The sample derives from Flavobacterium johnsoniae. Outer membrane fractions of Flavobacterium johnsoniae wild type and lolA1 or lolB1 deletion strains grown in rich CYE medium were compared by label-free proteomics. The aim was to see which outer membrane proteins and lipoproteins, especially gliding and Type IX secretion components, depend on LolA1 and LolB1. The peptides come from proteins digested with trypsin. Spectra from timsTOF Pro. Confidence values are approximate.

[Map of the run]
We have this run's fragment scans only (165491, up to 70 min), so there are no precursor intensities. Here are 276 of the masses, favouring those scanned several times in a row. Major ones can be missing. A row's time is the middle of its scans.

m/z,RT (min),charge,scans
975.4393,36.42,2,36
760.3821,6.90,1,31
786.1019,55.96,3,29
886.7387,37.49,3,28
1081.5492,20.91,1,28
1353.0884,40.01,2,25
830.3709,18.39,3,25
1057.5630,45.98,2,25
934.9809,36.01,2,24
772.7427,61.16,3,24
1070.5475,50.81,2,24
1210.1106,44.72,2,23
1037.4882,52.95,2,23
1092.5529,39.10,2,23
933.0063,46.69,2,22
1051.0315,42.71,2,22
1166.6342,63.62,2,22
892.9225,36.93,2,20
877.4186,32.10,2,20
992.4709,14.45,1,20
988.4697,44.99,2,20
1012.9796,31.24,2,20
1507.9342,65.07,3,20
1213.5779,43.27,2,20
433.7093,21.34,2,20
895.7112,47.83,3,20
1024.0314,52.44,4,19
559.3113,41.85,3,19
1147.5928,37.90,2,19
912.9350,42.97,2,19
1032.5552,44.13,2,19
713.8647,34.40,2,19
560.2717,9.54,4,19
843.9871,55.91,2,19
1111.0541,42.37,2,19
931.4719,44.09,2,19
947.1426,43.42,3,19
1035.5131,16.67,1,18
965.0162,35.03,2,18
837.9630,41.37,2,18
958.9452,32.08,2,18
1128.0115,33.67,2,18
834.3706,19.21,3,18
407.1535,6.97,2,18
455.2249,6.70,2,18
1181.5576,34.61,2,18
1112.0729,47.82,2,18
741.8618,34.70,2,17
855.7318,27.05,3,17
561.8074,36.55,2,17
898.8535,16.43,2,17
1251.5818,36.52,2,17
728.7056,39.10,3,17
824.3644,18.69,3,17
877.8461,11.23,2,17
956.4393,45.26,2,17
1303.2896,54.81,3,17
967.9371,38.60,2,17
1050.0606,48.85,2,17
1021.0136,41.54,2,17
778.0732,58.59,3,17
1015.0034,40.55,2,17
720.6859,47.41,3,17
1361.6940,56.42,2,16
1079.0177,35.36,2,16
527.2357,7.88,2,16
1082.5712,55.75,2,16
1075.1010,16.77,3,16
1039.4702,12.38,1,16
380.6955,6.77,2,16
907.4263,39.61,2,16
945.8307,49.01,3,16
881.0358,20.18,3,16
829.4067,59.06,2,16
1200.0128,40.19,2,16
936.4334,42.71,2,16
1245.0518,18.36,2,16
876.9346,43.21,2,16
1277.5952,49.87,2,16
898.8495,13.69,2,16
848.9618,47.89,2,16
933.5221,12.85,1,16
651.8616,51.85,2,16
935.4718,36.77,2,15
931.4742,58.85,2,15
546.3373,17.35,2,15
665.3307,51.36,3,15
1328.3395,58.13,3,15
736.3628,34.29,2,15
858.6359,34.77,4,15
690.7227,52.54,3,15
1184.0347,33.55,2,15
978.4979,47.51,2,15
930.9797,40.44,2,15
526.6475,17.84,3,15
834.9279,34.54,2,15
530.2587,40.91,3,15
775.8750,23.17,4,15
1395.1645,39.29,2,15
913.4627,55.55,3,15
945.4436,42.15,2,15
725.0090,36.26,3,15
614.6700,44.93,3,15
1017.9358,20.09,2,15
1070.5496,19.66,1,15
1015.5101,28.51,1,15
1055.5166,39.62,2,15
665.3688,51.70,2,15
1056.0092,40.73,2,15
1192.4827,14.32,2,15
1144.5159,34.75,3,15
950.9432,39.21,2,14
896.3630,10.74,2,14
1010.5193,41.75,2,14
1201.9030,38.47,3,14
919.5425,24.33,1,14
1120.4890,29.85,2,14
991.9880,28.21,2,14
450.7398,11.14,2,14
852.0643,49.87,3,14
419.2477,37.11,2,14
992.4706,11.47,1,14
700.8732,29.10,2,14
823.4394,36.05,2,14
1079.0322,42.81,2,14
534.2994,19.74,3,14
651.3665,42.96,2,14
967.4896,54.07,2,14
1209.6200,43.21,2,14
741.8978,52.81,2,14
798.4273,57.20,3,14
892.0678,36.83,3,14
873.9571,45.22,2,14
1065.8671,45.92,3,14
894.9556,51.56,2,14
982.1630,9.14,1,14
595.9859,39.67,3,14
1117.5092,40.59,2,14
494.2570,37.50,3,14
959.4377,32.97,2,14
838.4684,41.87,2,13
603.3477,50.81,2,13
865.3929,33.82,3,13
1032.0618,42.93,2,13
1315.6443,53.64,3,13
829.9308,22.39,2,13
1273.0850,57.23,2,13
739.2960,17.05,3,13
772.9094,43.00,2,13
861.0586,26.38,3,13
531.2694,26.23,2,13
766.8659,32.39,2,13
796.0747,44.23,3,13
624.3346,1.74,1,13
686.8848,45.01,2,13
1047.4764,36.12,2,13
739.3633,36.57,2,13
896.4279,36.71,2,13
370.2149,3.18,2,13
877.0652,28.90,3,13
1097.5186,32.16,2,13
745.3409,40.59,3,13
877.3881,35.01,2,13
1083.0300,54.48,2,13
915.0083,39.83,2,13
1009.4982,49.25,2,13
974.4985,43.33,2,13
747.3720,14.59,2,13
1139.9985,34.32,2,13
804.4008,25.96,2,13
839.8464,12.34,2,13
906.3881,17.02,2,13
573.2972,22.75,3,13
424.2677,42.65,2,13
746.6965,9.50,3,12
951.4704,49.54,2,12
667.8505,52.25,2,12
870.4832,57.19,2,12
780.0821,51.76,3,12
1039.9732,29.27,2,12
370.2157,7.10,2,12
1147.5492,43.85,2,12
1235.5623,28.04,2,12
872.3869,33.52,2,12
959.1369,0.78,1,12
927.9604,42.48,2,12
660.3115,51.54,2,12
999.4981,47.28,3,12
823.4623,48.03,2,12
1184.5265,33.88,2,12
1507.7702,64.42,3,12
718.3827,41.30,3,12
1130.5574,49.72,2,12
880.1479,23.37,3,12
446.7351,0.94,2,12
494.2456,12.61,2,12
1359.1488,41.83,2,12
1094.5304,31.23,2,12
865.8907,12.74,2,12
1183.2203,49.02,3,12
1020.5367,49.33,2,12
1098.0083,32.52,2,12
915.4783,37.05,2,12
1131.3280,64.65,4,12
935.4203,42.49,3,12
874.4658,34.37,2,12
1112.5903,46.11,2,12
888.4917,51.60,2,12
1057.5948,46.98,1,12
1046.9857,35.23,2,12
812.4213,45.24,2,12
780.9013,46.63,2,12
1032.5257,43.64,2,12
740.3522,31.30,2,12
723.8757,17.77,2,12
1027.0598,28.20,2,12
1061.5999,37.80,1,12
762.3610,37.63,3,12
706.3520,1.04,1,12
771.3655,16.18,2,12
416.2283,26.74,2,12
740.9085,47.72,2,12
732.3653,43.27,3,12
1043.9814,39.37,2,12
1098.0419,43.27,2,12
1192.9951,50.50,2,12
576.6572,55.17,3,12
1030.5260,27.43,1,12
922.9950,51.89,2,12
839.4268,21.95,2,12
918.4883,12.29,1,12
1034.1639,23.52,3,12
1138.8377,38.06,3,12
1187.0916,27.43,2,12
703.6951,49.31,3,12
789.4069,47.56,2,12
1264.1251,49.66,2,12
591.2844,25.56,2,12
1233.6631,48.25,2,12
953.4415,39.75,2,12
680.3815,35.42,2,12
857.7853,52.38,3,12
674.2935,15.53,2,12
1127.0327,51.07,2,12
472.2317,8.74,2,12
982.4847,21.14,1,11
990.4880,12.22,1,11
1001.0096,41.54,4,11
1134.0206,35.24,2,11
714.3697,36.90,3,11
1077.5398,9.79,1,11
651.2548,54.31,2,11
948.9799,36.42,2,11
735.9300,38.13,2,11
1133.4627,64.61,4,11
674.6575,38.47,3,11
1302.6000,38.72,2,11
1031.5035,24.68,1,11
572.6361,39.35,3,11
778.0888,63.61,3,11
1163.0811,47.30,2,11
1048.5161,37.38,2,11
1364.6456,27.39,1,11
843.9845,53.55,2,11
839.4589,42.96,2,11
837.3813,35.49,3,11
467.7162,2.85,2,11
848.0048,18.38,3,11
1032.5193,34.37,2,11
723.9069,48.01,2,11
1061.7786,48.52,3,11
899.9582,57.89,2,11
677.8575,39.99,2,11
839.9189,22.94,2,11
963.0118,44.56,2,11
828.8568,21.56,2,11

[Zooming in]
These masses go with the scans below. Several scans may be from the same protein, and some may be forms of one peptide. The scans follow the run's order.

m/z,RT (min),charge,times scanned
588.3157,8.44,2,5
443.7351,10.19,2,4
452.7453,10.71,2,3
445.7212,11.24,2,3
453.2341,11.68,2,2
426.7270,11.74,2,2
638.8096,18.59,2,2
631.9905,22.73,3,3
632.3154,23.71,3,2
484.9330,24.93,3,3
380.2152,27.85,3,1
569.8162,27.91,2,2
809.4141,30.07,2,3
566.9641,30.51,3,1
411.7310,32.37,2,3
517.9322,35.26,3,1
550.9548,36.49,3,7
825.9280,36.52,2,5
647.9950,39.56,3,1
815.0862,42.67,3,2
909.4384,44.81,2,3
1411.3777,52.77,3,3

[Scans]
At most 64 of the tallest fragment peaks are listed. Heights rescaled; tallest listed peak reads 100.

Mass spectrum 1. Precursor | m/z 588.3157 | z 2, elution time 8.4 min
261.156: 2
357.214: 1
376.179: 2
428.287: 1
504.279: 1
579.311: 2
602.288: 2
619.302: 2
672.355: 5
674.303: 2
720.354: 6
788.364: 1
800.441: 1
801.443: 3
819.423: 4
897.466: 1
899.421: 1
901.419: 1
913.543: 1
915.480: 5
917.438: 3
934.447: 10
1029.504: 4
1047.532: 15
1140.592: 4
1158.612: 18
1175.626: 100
Labelled peaks: 261.16 (y2), 376.18 (y3), 504.28 (y4), 619.30 (y5), 720.35 (y6), 819.42 (y7), 934.45 (y8), 1047.53 (y9), 357.21 (b3), 672.36 (b6), 800.44 (b7), 915.48 (b8), 897.47 (b8-H2O), 579.31 (precursor-H2O++), 1175.63 (precursor)
Shortlist: {"KLDVTDKDNK": "very high"}
Source protein: Dihydrolipoyl dehydrogenase (SAMN05444388_102205, A0A1M5IQ39)

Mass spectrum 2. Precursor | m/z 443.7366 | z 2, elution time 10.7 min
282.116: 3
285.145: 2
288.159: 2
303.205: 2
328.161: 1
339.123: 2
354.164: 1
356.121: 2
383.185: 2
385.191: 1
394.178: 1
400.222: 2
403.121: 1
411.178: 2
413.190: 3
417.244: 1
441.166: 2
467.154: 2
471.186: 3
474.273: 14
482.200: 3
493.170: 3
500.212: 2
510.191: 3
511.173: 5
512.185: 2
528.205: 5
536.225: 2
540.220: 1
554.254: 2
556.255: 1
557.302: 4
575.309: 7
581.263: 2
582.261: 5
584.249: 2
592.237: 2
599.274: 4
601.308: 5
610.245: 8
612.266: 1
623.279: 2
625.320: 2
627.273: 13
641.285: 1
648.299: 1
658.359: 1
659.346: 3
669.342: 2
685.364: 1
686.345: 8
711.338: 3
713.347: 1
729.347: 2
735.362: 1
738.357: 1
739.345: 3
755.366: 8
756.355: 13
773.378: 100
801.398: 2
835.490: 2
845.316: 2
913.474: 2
Labelled peaks: 303.21 (y3), 417.24 (y4), 474.27 (y5), 575.31 (y6), 288.16 (y6++), 658.36 (y7), 773.38 (y8), 641.29 (b7), 400.22 (y4-NH3), 557.30 (y6-H2O), 755.37 (y8-H2O), 756.36 (y8-NH3), 623.28 (b7-H2O), 328.16 (int GNGV)
Shortlist: {"IDT[Dehydrated]TGNGVK": "low", "ID[Dehydrated]TTGNGVK": "very low", "IDTT[Dehydrated]GNGVK": "very low"}
Source protein: Dihydrolipoyl dehydrogenase (SAMN05444388_102205, A0A1M5IQ39)

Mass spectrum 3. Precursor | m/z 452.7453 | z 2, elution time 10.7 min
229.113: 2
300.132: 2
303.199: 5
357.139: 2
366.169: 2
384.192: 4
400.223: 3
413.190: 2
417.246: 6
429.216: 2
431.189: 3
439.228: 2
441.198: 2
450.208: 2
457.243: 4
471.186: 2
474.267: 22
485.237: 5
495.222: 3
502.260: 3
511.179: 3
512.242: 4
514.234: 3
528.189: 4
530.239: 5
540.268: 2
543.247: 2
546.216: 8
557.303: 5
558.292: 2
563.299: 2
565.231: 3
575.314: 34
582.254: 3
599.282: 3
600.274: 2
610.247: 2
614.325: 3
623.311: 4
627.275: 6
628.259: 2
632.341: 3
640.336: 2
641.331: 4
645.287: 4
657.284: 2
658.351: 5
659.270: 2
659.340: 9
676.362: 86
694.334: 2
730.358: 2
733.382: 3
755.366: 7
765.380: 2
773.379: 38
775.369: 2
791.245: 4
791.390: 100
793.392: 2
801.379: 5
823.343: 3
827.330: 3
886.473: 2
Labelled peaks: 303.20 (y3), 417.25 (y4), 474.27 (y5), 575.31 (y6), 676.36 (y7), 791.39 (y8), 400.22 (y4-NH3), 457.24 (y5-NH3), 557.30 (y6-H2O), 558.29 (y6-NH3), 658.35 (y7-H2O), 659.34 (y7-NH3), 773.38 (y8-H2O)
Shortlist: {"IDTTGNGVK": "high"}
Source protein: Dihydrolipoyl dehydrogenase (SAMN05444388_102205, A0A1M5IQ39)

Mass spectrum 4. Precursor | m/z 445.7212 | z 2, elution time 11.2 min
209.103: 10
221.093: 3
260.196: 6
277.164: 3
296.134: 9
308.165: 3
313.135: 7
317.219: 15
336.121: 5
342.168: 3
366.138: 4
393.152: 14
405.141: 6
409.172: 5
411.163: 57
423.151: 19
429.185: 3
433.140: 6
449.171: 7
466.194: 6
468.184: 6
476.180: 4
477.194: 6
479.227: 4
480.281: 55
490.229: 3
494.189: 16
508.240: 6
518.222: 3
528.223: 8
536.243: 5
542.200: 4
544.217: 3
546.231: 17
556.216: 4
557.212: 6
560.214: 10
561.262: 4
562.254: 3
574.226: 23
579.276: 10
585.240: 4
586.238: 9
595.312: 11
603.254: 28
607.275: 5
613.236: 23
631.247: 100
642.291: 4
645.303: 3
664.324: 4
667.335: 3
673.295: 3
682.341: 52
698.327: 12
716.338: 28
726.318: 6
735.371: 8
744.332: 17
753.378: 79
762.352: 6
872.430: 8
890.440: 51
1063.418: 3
Labelled peaks: 260.20 (y2), 317.22 (y3), 480.28 (y4), 595.31 (y5), 682.34 (y6), 753.38 (y7), 209.10 (b2), 296.13 (b3), 411.16 (b4), 574.23 (b5), 631.25 (b6), 744.33 (b7), 664.32 (y6-H2O), 735.37 (y7-H2O), 393.15 (b4-H2O), 556.22 (b5-H2O), 613.24 (b6-H2O), 726.32 (b7-H2O), 546.23 (a5), 603.25 (a6), 716.34 (a7), 890.44 (precursor), 221.09 (int YG), 336.12 (int DYG), 423.15 (int SDYG)
Shortlist: {"HASDYGLK": "very high"}
Source protein: Dihydrolipoyl dehydrogenase (SAMN05444388_102205, A0A1M5IQ39)

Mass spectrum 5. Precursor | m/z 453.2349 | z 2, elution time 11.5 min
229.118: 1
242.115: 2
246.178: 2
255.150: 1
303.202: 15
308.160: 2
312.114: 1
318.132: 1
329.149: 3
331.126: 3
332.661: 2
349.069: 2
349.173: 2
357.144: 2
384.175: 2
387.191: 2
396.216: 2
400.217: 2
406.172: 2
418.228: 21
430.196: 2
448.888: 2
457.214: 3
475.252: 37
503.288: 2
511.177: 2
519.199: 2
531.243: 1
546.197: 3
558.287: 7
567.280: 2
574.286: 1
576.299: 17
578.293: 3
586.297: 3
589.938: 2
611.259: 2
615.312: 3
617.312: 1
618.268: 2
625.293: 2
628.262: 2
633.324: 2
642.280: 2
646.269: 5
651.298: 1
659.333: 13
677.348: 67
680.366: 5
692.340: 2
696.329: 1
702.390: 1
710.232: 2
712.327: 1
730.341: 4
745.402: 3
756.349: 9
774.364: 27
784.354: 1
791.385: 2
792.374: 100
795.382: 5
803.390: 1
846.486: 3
Relative to scan 3, the neutral mass is about 0.98 Da heavier. The peaks in common include scan 3's y3. Shifted by that mass: that scan's y4 to 418.23, y5 to 475.25, y6 to 576.30, y7 to 677.35, y8 to 792.37.
Labelled peaks: 246.18 (y2), 303.20 (y3), 418.23 (y4), 475.25 (y5), 576.30 (y6), 677.35 (y7), 792.37 (y8), 229.12 (b2), 400.22 (y4-H2O), 558.29 (y6-H2O), 659.33 (y7-H2O), 774.36 (y8-H2O), 642.28 (b7-H2O), 318.13 (int DTT), 331.13 (int TGN[Deamidated]G)
Shortlist: {"IDTTGN[Deamidated]GVK": "very high"}
Source protein: Dihydrolipoyl dehydrogenase (SAMN05444388_102205, A0A1M5IQ39)

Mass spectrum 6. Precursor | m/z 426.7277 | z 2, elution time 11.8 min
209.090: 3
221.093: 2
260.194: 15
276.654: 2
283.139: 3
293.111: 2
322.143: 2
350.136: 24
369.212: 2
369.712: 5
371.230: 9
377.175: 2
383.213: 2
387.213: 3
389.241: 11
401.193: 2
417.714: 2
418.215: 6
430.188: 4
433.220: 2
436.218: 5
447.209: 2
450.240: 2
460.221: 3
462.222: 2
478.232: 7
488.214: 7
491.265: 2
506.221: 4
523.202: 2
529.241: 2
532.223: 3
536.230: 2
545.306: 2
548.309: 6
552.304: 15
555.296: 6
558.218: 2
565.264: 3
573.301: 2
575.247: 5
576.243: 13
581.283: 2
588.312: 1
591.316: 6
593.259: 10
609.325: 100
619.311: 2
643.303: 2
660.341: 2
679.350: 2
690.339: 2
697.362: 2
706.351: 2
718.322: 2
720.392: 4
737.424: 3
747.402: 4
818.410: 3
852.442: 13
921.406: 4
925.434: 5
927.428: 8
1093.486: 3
Labelled peaks: 260.19 (y2), 389.24 (y3), 552.30 (y4), 276.65 (y4++), 609.33 (y5), 737.42 (y6), 369.21 (y6++), 593.26 (b5), 706.35 (b6), 371.23 (y3-H2O), 591.32 (y5-H2O), 720.39 (y6-NH3), 283.14 (b3-H2O), 575.25 (b5-H2O), 565.26 (a5), 417.71 (precursor-H2O++), 418.22 (precursor-NH3++), 852.44 (precursor), 221.09 (int GY), 350.14 (int GYE), 478.23 (int KGYE)
Shortlist: {"DKGYELK": "very high"}
Source protein: Dihydrolipoyl dehydrogenase (SAMN05444388_102205, A0A1M5IQ39)

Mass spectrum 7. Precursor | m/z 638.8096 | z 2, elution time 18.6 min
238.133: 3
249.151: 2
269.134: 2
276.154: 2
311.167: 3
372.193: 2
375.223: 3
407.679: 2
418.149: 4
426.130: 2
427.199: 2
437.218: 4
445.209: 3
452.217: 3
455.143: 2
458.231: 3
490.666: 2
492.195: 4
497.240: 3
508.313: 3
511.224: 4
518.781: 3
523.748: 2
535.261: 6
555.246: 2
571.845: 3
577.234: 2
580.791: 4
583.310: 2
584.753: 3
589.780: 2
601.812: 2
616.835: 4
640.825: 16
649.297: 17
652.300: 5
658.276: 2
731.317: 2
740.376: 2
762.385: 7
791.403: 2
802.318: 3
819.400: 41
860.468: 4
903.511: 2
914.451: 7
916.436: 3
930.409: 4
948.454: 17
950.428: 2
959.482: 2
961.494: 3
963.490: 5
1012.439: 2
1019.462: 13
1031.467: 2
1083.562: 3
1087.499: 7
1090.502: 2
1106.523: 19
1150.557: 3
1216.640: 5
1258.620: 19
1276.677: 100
Labelled peaks: 276.15 (y2), 375.22 (y3), 535.26 (y4), 649.30 (y5), 762.39 (y6), 819.40 (y7), 948.45 (y8), 1106.52 (y10), 458.23 (b5), 311.17 (b4-H2O), 497.24 (b6-H2O)
Shortlist: {"VASAEGINC[Carbamidomethyl]VEK": "very high"}
Source protein: Dihydrolipoyl dehydrogenase (SAMN05444388_102205, A0A1M5IQ39)

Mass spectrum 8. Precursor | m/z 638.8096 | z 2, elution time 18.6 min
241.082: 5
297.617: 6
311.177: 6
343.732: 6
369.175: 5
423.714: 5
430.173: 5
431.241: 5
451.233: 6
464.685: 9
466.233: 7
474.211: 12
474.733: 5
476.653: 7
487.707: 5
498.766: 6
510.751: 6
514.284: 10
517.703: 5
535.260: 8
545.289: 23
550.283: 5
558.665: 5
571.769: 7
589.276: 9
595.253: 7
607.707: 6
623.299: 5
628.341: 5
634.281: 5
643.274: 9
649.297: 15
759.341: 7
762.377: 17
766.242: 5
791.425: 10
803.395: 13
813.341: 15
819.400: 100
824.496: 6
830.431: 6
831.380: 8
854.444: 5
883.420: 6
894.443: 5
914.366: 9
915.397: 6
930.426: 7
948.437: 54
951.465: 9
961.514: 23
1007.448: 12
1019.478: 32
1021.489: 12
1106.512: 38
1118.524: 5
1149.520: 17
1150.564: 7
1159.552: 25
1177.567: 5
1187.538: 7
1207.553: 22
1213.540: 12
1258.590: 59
The same precursor as scan 7 and at about the same time. Shared peaks include scan 7's y4, y5, y6, y7, y8 and y10.
Labelled peaks: 535.26 (y4), 649.30 (y5), 762.38 (y6), 819.40 (y7), 948.44 (y8), 474.73 (y8++), 1019.48 (y9), 1106.51 (y10), 1177.57 (y11), 589.28 (y11++), 628.34 (b7), 930.43 (y8-H2O), 1159.55 (y11-H2O), 311.18 (b4-H2O)
Shortlist: {"VASAEGINC[Carbamidomethyl]VEK": "very high"}
Source protein: Dihydrolipoyl dehydrogenase (SAMN05444388_102205, A0A1M5IQ39)

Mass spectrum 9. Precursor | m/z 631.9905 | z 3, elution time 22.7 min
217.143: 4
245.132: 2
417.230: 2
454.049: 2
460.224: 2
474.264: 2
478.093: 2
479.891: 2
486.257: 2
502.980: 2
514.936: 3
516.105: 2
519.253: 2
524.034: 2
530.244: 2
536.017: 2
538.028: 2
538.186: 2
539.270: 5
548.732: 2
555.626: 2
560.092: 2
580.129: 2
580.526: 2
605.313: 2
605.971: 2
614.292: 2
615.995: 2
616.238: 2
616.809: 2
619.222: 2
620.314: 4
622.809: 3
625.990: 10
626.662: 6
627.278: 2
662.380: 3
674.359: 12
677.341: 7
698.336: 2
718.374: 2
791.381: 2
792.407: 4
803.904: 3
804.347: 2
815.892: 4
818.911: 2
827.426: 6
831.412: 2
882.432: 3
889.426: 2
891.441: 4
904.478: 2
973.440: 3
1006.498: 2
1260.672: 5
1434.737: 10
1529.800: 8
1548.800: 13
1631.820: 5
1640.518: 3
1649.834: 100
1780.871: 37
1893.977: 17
Labelled peaks: 474.26 (y5), 791.38 (y8), 904.48 (y9), 1260.67 (y12), 674.36 (y13++), 1434.74 (y14), 1548.80 (y15), 1649.83 (y16), 1780.87 (y17), 245.13 (b2), 460.22 (b4), 1631.82 (y16-H2O), 882.43 (y17-NH3++), 815.89 (b16-H2O++), 625.99 (precursor-H2O+++), 486.26 (int EKID)
Shortlist: {"IMTNSSVEKIDTTGNGVK": "very high"}
Source protein: Dihydrolipoyl dehydrogenase (SAMN05444388_102205, A0A1M5IQ39)

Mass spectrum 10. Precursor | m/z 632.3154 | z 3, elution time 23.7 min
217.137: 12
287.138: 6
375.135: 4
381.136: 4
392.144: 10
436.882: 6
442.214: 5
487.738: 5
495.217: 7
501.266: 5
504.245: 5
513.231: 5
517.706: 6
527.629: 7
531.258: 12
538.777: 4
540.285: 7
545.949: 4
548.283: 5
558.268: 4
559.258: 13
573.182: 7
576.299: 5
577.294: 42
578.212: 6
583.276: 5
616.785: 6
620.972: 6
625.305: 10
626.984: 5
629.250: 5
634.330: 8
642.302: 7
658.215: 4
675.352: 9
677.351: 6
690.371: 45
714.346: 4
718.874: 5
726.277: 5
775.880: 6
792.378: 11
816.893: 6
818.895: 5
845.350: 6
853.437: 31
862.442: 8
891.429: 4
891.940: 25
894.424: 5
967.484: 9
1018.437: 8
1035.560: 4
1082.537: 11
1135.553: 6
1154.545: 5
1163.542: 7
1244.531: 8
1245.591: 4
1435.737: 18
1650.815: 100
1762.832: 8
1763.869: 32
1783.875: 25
Against scan 5, the neutral mass is about 989.47 Da heavier. The peaks in common include that scan's y6, y7 and y8.
Labelled peaks: 576.30 (y6), 677.35 (y7), 792.38 (y8), 1435.74 (y14), 1650.82 (y16), 891.43 (y17++), 816.89 (y16-H2O++), 1763.87 (y17-H2O), 442.21 (b4-H2O), 217.14 (a2)
Shortlist: {"IMTNSSVEKIDTTGN[Deamidated]GVK": "low"}
Source protein: Dihydrolipoyl dehydrogenase (SAMN05444388_102205, A0A1M5IQ39), if the peptide is right

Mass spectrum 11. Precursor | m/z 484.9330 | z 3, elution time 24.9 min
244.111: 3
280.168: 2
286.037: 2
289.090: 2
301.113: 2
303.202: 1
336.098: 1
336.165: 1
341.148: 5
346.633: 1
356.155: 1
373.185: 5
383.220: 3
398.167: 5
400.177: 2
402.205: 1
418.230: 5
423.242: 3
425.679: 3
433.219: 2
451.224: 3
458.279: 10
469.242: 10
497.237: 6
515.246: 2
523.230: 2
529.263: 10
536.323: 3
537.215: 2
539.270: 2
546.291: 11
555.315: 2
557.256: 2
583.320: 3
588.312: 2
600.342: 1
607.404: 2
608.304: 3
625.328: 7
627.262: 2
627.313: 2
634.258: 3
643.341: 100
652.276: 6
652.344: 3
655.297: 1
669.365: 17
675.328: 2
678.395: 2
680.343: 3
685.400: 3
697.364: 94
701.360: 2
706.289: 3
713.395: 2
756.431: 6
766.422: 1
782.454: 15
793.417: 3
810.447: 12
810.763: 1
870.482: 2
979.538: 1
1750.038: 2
Labelled peaks: 303.20 (y3), 418.23 (y4), 546.29 (y5), 643.34 (y6), 756.43 (y7), 870.48 (y8), 373.19 (b3), 583.32 (b5), 697.36 (b6), 810.45 (b7), 529.26 (y5-NH3), 625.33 (y6-H2O), 356.16 (b3-NH3), 469.24 (b4-NH3), 680.34 (b6-NH3), 793.42 (b7-NH3), 669.37 (a6), 782.45 (a7), 301.11 (int QDG), 341.15 (int PQD), 398.17 (int PQDG), 497.24 (int PQDGV)
Shortlist: {"SRELPNLPQDGVK": "very high"}
Source protein: Dihydrolipoyl dehydrogenase (SAMN05444388_102205, A0A1M5IQ39)

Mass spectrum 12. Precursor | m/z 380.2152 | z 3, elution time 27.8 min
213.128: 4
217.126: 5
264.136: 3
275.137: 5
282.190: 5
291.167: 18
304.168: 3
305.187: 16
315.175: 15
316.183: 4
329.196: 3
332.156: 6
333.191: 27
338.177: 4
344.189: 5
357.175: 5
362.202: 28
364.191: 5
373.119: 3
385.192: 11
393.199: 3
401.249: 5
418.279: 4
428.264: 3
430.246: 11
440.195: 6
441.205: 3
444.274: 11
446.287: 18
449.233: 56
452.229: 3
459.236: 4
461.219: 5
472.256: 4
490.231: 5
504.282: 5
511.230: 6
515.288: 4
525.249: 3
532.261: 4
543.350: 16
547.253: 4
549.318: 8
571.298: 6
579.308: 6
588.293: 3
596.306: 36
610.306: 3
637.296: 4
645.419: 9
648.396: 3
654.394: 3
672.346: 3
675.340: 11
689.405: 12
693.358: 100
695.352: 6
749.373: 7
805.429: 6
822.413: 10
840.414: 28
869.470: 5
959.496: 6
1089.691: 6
Labelled peaks: 291.17 (y3), 362.20 (y4), 449.23 (y5), 596.31 (y6), 693.36 (y7), 840.41 (y8), 344.19 (y4-H2O), 675.34 (y7-H2O), 338.18 (y7-H2O++), 822.41 (y8-H2O), 428.26 (b4-H2O), 333.19 (int GKF), 430.25 (int GKFP), 490.23 (int PFSAS), 547.25 (int PFSASG)
Shortlist: {"IGKFPFSASGK": "very high"}
Source protein: Dihydrolipoyl dehydrogenase (SAMN05444388_102205, A0A1M5IQ39)

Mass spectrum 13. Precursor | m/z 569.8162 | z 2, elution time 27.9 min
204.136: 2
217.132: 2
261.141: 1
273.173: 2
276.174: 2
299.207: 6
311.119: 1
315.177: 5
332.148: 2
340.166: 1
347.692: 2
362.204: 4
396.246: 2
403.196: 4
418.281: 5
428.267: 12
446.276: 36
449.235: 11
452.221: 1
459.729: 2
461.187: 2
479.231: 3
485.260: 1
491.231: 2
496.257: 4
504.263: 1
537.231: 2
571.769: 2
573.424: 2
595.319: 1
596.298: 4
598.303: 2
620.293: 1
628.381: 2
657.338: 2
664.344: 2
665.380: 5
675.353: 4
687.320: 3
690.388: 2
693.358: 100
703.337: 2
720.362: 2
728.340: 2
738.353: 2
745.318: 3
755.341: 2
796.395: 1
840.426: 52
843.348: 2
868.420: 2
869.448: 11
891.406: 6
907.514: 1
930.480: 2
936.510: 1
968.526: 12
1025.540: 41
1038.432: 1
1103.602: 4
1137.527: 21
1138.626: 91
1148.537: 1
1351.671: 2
The same neutral mass as scan 12, in a different charge state and at about the same time. Recurring here: that scan's y4, y5, y6, y7 and y8.
Labelled peaks: 204.14 (y2), 362.20 (y4), 449.24 (y5), 596.30 (y6), 693.36 (y7), 840.43 (y8), 968.53 (y9), 1025.54 (y10), 299.21 (b3), 446.28 (b4), 690.39 (b6), 675.35 (y7-H2O), 504.26 (y10-H2O++), 428.27 (b4-H2O), 418.28 (a4), 1138.63 (precursor), 403.20 (int PFSA), 479.23 (int FPFS)
Shortlist: {"IGKFPFSASGK": "very high"}
Source protein: Dihydrolipoyl dehydrogenase (SAMN05444388_102205, A0A1M5IQ39)

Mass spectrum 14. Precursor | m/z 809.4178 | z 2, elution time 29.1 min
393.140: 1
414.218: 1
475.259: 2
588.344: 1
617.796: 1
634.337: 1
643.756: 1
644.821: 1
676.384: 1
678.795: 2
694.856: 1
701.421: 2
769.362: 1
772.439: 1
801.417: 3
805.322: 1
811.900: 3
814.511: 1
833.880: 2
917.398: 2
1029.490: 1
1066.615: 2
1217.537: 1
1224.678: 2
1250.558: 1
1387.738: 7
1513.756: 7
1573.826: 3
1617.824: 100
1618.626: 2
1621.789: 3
Labelled peaks: 475.26 (y5), 588.34 (y6), 701.42 (y7), 814.51 (y8), 1066.62 (y10), 1224.68 (y12), 1387.74 (y13), 917.40 (b8), 1617.82 (precursor)
Shortlist: {"TEYSADHIIIATGAR": "high"}
Source protein: Dihydrolipoyl dehydrogenase (SAMN05444388_102205, A0A1M5IQ39)

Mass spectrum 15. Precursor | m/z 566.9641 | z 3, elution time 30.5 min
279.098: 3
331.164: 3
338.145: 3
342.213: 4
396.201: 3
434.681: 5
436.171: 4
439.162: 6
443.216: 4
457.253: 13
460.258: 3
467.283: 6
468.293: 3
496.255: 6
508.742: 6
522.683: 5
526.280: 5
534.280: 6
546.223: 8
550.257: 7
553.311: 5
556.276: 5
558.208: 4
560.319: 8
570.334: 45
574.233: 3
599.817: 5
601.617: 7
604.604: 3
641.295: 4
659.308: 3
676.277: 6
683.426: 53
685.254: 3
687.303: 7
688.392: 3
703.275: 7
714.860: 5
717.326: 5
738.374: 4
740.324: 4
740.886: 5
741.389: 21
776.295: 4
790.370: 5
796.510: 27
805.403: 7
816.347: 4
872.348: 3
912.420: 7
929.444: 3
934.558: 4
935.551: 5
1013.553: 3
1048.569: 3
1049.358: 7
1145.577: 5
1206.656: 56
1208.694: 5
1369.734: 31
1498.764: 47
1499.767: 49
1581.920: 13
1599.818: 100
Labelled peaks: 457.25 (y5), 570.33 (y6), 683.43 (y7), 342.21 (y7++), 796.51 (y8), 467.28 (y9++), 1048.57 (y10), 560.32 (y11++), 1206.66 (y12), 1369.73 (y13), 1498.76 (y14), 1599.82 (y15), 508.74 (b9++), 553.31 (y6-NH3), 740.89 (y14-H2O++), 556.28 (b10-H2O++), 1499.77 (y14 M+1)
Shortlist: {"VTEYSADHIIIAT[Dehydrated]GAR": "high"}
Source protein: Dihydrolipoyl dehydrogenase (SAMN05444388_102205, A0A1M5IQ39)

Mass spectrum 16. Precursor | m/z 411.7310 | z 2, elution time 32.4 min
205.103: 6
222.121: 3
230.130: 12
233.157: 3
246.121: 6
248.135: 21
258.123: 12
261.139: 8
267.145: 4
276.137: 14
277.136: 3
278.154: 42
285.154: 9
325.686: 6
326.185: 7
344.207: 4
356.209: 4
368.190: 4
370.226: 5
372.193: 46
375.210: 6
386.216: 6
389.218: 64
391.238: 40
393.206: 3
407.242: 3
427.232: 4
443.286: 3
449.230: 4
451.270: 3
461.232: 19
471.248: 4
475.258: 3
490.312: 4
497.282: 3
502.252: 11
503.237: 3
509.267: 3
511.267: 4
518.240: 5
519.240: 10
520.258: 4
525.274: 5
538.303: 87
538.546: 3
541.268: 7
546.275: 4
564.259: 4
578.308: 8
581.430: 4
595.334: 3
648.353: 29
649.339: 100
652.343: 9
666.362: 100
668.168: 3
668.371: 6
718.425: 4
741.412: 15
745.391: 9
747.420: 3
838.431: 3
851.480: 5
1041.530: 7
Labelled peaks: 278.15 (y2), 391.24 (y3), 538.30 (y4), 666.36 (y5), 285.15 (b3), 261.14 (y4-NH3++), 649.34 (y5-NH3), 267.15 (b3-H2O), 389.22 (int QFL), 520.26 (int QFLM)
Shortlist: {"GVQFLMK": "very high"}
Source protein: Dihydrolipoyl dehydrogenase (SAMN05444388_102205, A0A1M5IQ39)

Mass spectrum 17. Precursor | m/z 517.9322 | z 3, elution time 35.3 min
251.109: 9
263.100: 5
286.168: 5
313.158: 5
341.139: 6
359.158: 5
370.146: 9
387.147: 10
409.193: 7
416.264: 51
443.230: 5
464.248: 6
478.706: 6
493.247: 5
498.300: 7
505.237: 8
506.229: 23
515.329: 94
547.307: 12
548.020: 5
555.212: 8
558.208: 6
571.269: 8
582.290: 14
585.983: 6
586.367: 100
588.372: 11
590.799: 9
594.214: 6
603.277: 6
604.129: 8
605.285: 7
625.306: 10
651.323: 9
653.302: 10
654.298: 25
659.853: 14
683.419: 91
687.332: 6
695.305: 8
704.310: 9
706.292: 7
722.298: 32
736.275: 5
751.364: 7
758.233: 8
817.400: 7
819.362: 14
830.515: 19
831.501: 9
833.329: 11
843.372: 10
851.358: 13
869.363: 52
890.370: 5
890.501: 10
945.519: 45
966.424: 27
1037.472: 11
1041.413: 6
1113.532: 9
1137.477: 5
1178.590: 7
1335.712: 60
Labelled peaks: 416.26 (y3), 515.33 (y4), 586.37 (y5), 683.42 (y6), 945.52 (y8), 1335.71 (y11), 722.30 (b6), 869.36 (b7), 966.42 (b8), 1037.47 (b9), 625.31 (b11++), 498.30 (y4-NH3), 464.25 (y8-H2O++), 659.85 (y11-NH3++), 851.36 (b7-H2O), 263.10 (int FD), 359.16 (int DKD)
Shortlist: {"SEFDKDFPAVIQR": "very high"}
Source protein: Dihydrolipoyl dehydrogenase (SAMN05444388_102205, A0A1M5IQ39)

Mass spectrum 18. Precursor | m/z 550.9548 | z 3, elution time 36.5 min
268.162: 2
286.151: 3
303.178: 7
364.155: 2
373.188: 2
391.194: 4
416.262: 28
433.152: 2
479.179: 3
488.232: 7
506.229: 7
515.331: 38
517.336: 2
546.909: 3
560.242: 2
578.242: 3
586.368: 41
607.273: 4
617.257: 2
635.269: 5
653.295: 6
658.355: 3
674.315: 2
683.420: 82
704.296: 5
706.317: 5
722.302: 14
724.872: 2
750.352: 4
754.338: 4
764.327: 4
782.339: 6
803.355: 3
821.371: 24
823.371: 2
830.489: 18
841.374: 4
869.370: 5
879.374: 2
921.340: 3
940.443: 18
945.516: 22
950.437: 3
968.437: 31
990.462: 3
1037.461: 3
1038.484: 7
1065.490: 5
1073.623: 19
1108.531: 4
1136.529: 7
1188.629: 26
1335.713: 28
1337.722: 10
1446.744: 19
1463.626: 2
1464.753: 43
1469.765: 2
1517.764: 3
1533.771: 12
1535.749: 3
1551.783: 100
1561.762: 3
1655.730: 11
Compared with scan 17, the neutral mass is about 99.07 Da heavier. The peaks in common include that scan's y3, y4, y5, y6, y8 and y11. Moved by the same mass: scan 17's b6 to 821.37 (b7 here), b7 to 968.44 (b8 here), b8 to 1065.49 (b9 here), b9 to 1136.53 (b10 here).
Labelled peaks: 303.18 (y2), 416.26 (y3), 515.33 (y4), 586.37 (y5), 683.42 (y6), 830.49 (y7), 945.52 (y8), 1188.63 (y10), 1335.71 (y11), 1464.75 (y12), 1551.78 (y13), 578.24 (b5), 821.37 (b7), 968.44 (b8), 1065.49 (b9), 1136.53 (b10), 286.15 (y2-NH3), 1446.74 (y12-H2O), 1533.77 (y13-H2O), 803.36 (b7-H2O), 940.44 (a8), 1108.53 (a10), 479.18 (int SEFD), 506.23 (int FDKD)
Shortlist: {"VSEFDKDFPAVIQR": "very high"}
Source protein: Dihydrolipoyl dehydrogenase (SAMN05444388_102205, A0A1M5IQ39)

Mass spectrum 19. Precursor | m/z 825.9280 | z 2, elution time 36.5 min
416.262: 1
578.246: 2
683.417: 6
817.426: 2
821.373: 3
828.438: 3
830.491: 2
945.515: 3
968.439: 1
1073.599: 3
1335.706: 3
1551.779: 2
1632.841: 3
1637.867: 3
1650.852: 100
The same neutral mass as scan 18, at another charge and at about the same time. Shared peaks include that scan's b7, b8, y3, y6, y7, y8, y11 and y13.
Labelled peaks: 416.26 (y3), 683.42 (y6), 830.49 (y7), 945.52 (y8), 1073.60 (y9), 1335.71 (y11), 1551.78 (y13), 578.25 (b5), 821.37 (b7), 968.44 (b8), 1650.85 (precursor)
Shortlist: {"VSEFDKDFPAVIQR": "very high"}
Source protein: Dihydrolipoyl dehydrogenase (SAMN05444388_102205, A0A1M5IQ39)

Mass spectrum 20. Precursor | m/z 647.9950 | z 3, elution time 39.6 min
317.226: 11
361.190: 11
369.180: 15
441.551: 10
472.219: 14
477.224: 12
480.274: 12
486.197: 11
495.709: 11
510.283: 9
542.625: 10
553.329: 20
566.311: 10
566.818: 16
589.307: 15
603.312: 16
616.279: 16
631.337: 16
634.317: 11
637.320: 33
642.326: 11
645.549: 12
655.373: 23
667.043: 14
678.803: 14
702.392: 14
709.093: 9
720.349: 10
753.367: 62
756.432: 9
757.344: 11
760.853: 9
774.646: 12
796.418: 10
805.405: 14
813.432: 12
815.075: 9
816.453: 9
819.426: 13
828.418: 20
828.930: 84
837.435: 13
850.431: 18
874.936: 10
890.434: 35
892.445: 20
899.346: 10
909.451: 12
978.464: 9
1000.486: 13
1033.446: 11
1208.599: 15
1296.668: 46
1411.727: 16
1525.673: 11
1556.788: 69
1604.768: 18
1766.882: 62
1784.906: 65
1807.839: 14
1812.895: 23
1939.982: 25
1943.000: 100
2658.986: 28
Labelled peaks: 480.27 (y4), 753.37 (y7), 890.43 (y8), 566.31 (y10++), 1556.79 (y13), 828.42 (y14++), 892.45 (y15++), 819.43 (y14-H2O++), 1766.88 (y15-NH3), 369.18 (b4-NH3), 642.33 (precursor-NH3+++)
Shortlist: {"SAQVFDYLKHASDYGLK": "high"}
Source protein: Dihydrolipoyl dehydrogenase (SAMN05444388_102205, A0A1M5IQ39)

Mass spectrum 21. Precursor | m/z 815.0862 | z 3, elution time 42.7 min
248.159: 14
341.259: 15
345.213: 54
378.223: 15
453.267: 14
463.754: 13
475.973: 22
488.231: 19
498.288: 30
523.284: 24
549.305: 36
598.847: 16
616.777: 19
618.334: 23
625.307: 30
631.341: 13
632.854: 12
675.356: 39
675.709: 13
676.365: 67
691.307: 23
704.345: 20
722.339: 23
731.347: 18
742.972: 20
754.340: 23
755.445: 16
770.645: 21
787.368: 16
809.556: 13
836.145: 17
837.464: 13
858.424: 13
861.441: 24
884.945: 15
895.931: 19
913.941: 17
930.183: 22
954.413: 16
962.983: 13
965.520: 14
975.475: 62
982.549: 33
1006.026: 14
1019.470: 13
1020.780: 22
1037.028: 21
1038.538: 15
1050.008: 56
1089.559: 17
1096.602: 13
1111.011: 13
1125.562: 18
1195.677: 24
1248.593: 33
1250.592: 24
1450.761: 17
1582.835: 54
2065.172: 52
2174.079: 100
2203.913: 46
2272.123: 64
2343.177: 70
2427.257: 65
Labelled peaks: 248.16 (y2), 345.21 (y3), 618.33 (y5), 675.36 (y6), 861.44 (y7), 975.48 (y8), 488.23 (y8++), 1248.59 (y10), 731.35 (y13++), 2174.08 (y19), 498.29 (b5), 378.22 (b7++), 982.55 (b9), 1096.60 (b11), 1195.68 (b12), 1582.84 (b15), 884.95 (b16++), 1050.01 (b19++), 722.34 (y13-H2O++), 965.52 (b9-NH3), 1450.76 (b14-H2O), 1089.56 (b20-H2O++)
Shortlist: {"VAVVEKENLGGVC[Carbamidomethyl]LNWGC[Carbamidomethyl]IPTK": "very high"}
Source protein: Dihydrolipoyl dehydrogenase (SAMN05444388_102205, A0A1M5IQ39)

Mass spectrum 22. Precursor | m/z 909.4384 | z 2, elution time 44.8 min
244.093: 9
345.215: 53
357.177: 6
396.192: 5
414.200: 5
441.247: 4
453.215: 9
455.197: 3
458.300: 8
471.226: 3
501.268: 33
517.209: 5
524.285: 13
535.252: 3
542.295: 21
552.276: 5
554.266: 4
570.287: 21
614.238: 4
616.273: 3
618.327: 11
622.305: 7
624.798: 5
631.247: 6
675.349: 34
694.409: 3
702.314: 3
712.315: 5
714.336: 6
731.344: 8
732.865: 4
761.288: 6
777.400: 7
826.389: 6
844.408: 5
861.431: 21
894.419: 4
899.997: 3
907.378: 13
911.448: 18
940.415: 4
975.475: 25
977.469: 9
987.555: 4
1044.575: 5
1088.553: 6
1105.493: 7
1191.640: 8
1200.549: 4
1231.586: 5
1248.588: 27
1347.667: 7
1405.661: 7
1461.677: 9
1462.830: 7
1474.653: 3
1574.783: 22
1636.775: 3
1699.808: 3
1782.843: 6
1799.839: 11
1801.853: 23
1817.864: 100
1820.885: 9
Compared with scan 21, this peptide measures about 625.37 Da lighter. Recurring here: scan 21's y3, y5, y6, y7, y8, y10 and y13++. Moved by the same mass: that scan's b9 to 357.18 (b3 here), b11 to 471.23 (b5 here).
Labelled peaks: 345.22 (y3), 458.30 (y4), 618.33 (y5), 675.35 (y6), 861.43 (y7), 975.48 (y8), 1088.55 (y9), 1248.59 (y10), 624.80 (y10++), 1347.67 (y11), 1461.68 (y13), 731.34 (y13++), 1574.78 (y14), 244.09 (b2), 357.18 (b3), 414.20 (b4), 471.23 (b5), 570.29 (b6), 1200.55 (b11), 844.41 (y7-NH3), 616.27 (y10-NH3++), 396.19 (b4-H2O), 453.22 (b5-H2O), 552.28 (b6-H2O), 712.32 (b7-H2O), 826.39 (b8-NH3), 940.42 (b9-NH3), 542.30 (a6), 1817.86 (precursor)
Shortlist: {"ENLGGVC[Carbamidomethyl]LNWGC[Carbamidomethyl]IPTK": "very high"}
Source protein: Dihydrolipoyl dehydrogenase (SAMN05444388_102205, A0A1M5IQ39)

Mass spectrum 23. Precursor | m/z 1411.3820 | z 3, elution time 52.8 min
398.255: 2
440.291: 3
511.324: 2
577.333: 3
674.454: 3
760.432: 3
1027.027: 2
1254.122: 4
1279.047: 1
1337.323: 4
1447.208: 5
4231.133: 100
Labelled peaks: 1254.12 (y25++), 440.29 (b4), 511.32 (b5)
Shortlist: {"ILVNAYNETNIPGYYAIGDVTPGQALAHVASAEGINC[Carbamidomethyl]VEK": "low"}
Source protein: Dihydrolipoyl dehydrogenase (SAMN05444388_102205, A0A1M5IQ39), if the peptide is right

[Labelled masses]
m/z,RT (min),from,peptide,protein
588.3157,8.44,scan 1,KLDVTDKDNK,Dihydrolipoyl dehydrogenase (A0A1M5IQ39)
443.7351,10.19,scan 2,IDT[Dehydrated]TGNGVK (site uncertain),Dihydrolipoyl dehydrogenase (A0A1M5IQ39)
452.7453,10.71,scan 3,IDTTGNGVK,Dihydrolipoyl dehydrogenase (A0A1M5IQ39)
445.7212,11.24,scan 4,HASDYGLK,Dihydrolipoyl dehydrogenase (A0A1M5IQ39)
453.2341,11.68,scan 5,IDTTGN[Deamidated]GVK,Dihydrolipoyl dehydrogenase (A0A1M5IQ39)
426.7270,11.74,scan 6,DKGYELK,Dihydrolipoyl dehydrogenase (A0A1M5IQ39)
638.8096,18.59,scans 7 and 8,VASAEGINC[Carbamidomethyl]VEK,Dihydrolipoyl dehydrogenase (A0A1M5IQ39)
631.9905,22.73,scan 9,IMTNSSVEKIDTTGNGVK,Dihydrolipoyl dehydrogenase (A0A1M5IQ39)
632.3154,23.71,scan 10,IMTNSSVEKIDTTGN[Deamidated]GVK (uncertain),"Dihydrolipoyl dehydrogenase (A0A1M5IQ39), if the peptide is right"
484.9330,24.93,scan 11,SRELPNLPQDGVK,Dihydrolipoyl dehydrogenase (A0A1M5IQ39)
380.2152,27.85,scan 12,IGKFPFSASGK,Dihydrolipoyl dehydrogenase (A0A1M5IQ39)
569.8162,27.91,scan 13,IGKFPFSASGK,Dihydrolipoyl dehydrogenase (A0A1M5IQ39)
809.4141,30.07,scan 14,TEYSADHIIIATGAR,Dihydrolipoyl dehydrogenase (A0A1M5IQ39)
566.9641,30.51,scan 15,VTEYSADHIIIAT[Dehydrated]GAR,Dihydrolipoyl dehydrogenase (A0A1M5IQ39)
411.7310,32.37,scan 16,GVQFLMK,Dihydrolipoyl dehydrogenase (A0A1M5IQ39)
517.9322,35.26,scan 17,SEFDKDFPAVIQR,Dihydrolipoyl dehydrogenase (A0A1M5IQ39)
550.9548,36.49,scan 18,VSEFDKDFPAVIQR,Dihydrolipoyl dehydrogenase (A0A1M5IQ39)
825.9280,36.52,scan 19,VSEFDKDFPAVIQR,Dihydrolipoyl dehydrogenase (A0A1M5IQ39)
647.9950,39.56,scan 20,SAQVFDYLKHASDYGLK,Dihydrolipoyl dehydrogenase (A0A1M5IQ39)
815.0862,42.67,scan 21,VAVVEKENLGGVC[Carbamidomethyl]LNWGC[Carbamidomethyl]IPTK,Dihydrolipoyl dehydrogenase (A0A1M5IQ39)
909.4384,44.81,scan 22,ENLGGVC[Carbamidomethyl]LNWGC[Carbamidomethyl]IPTK,Dihydrolipoyl dehydrogenase (A0A1M5IQ39)
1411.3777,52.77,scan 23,ILVNAYNETNIPGYYAIGDVTPGQALAHVASAEGINC[Carbamidomethyl]VEK (uncertain),"Dihydrolipoyl dehydrogenase (A0A1M5IQ39), if the peptide is right"

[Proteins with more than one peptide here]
- Scans 1, 2, 3, 4, 5, 6, 7, 8, 9, 11, 12, 13, 14, 15, 16, 17, 18, 19, 20, 21 and 22: 16 peptides of Dihydrolipoyl dehydrogenase (SAMN05444388_102205, A0A1M5IQ39). These scans cover residues 28-49, 54-84, 95-101, 119-157, 229-246, 318-329 and 365-382 of its 462 residues. Scans 10 and 23 may belong here too.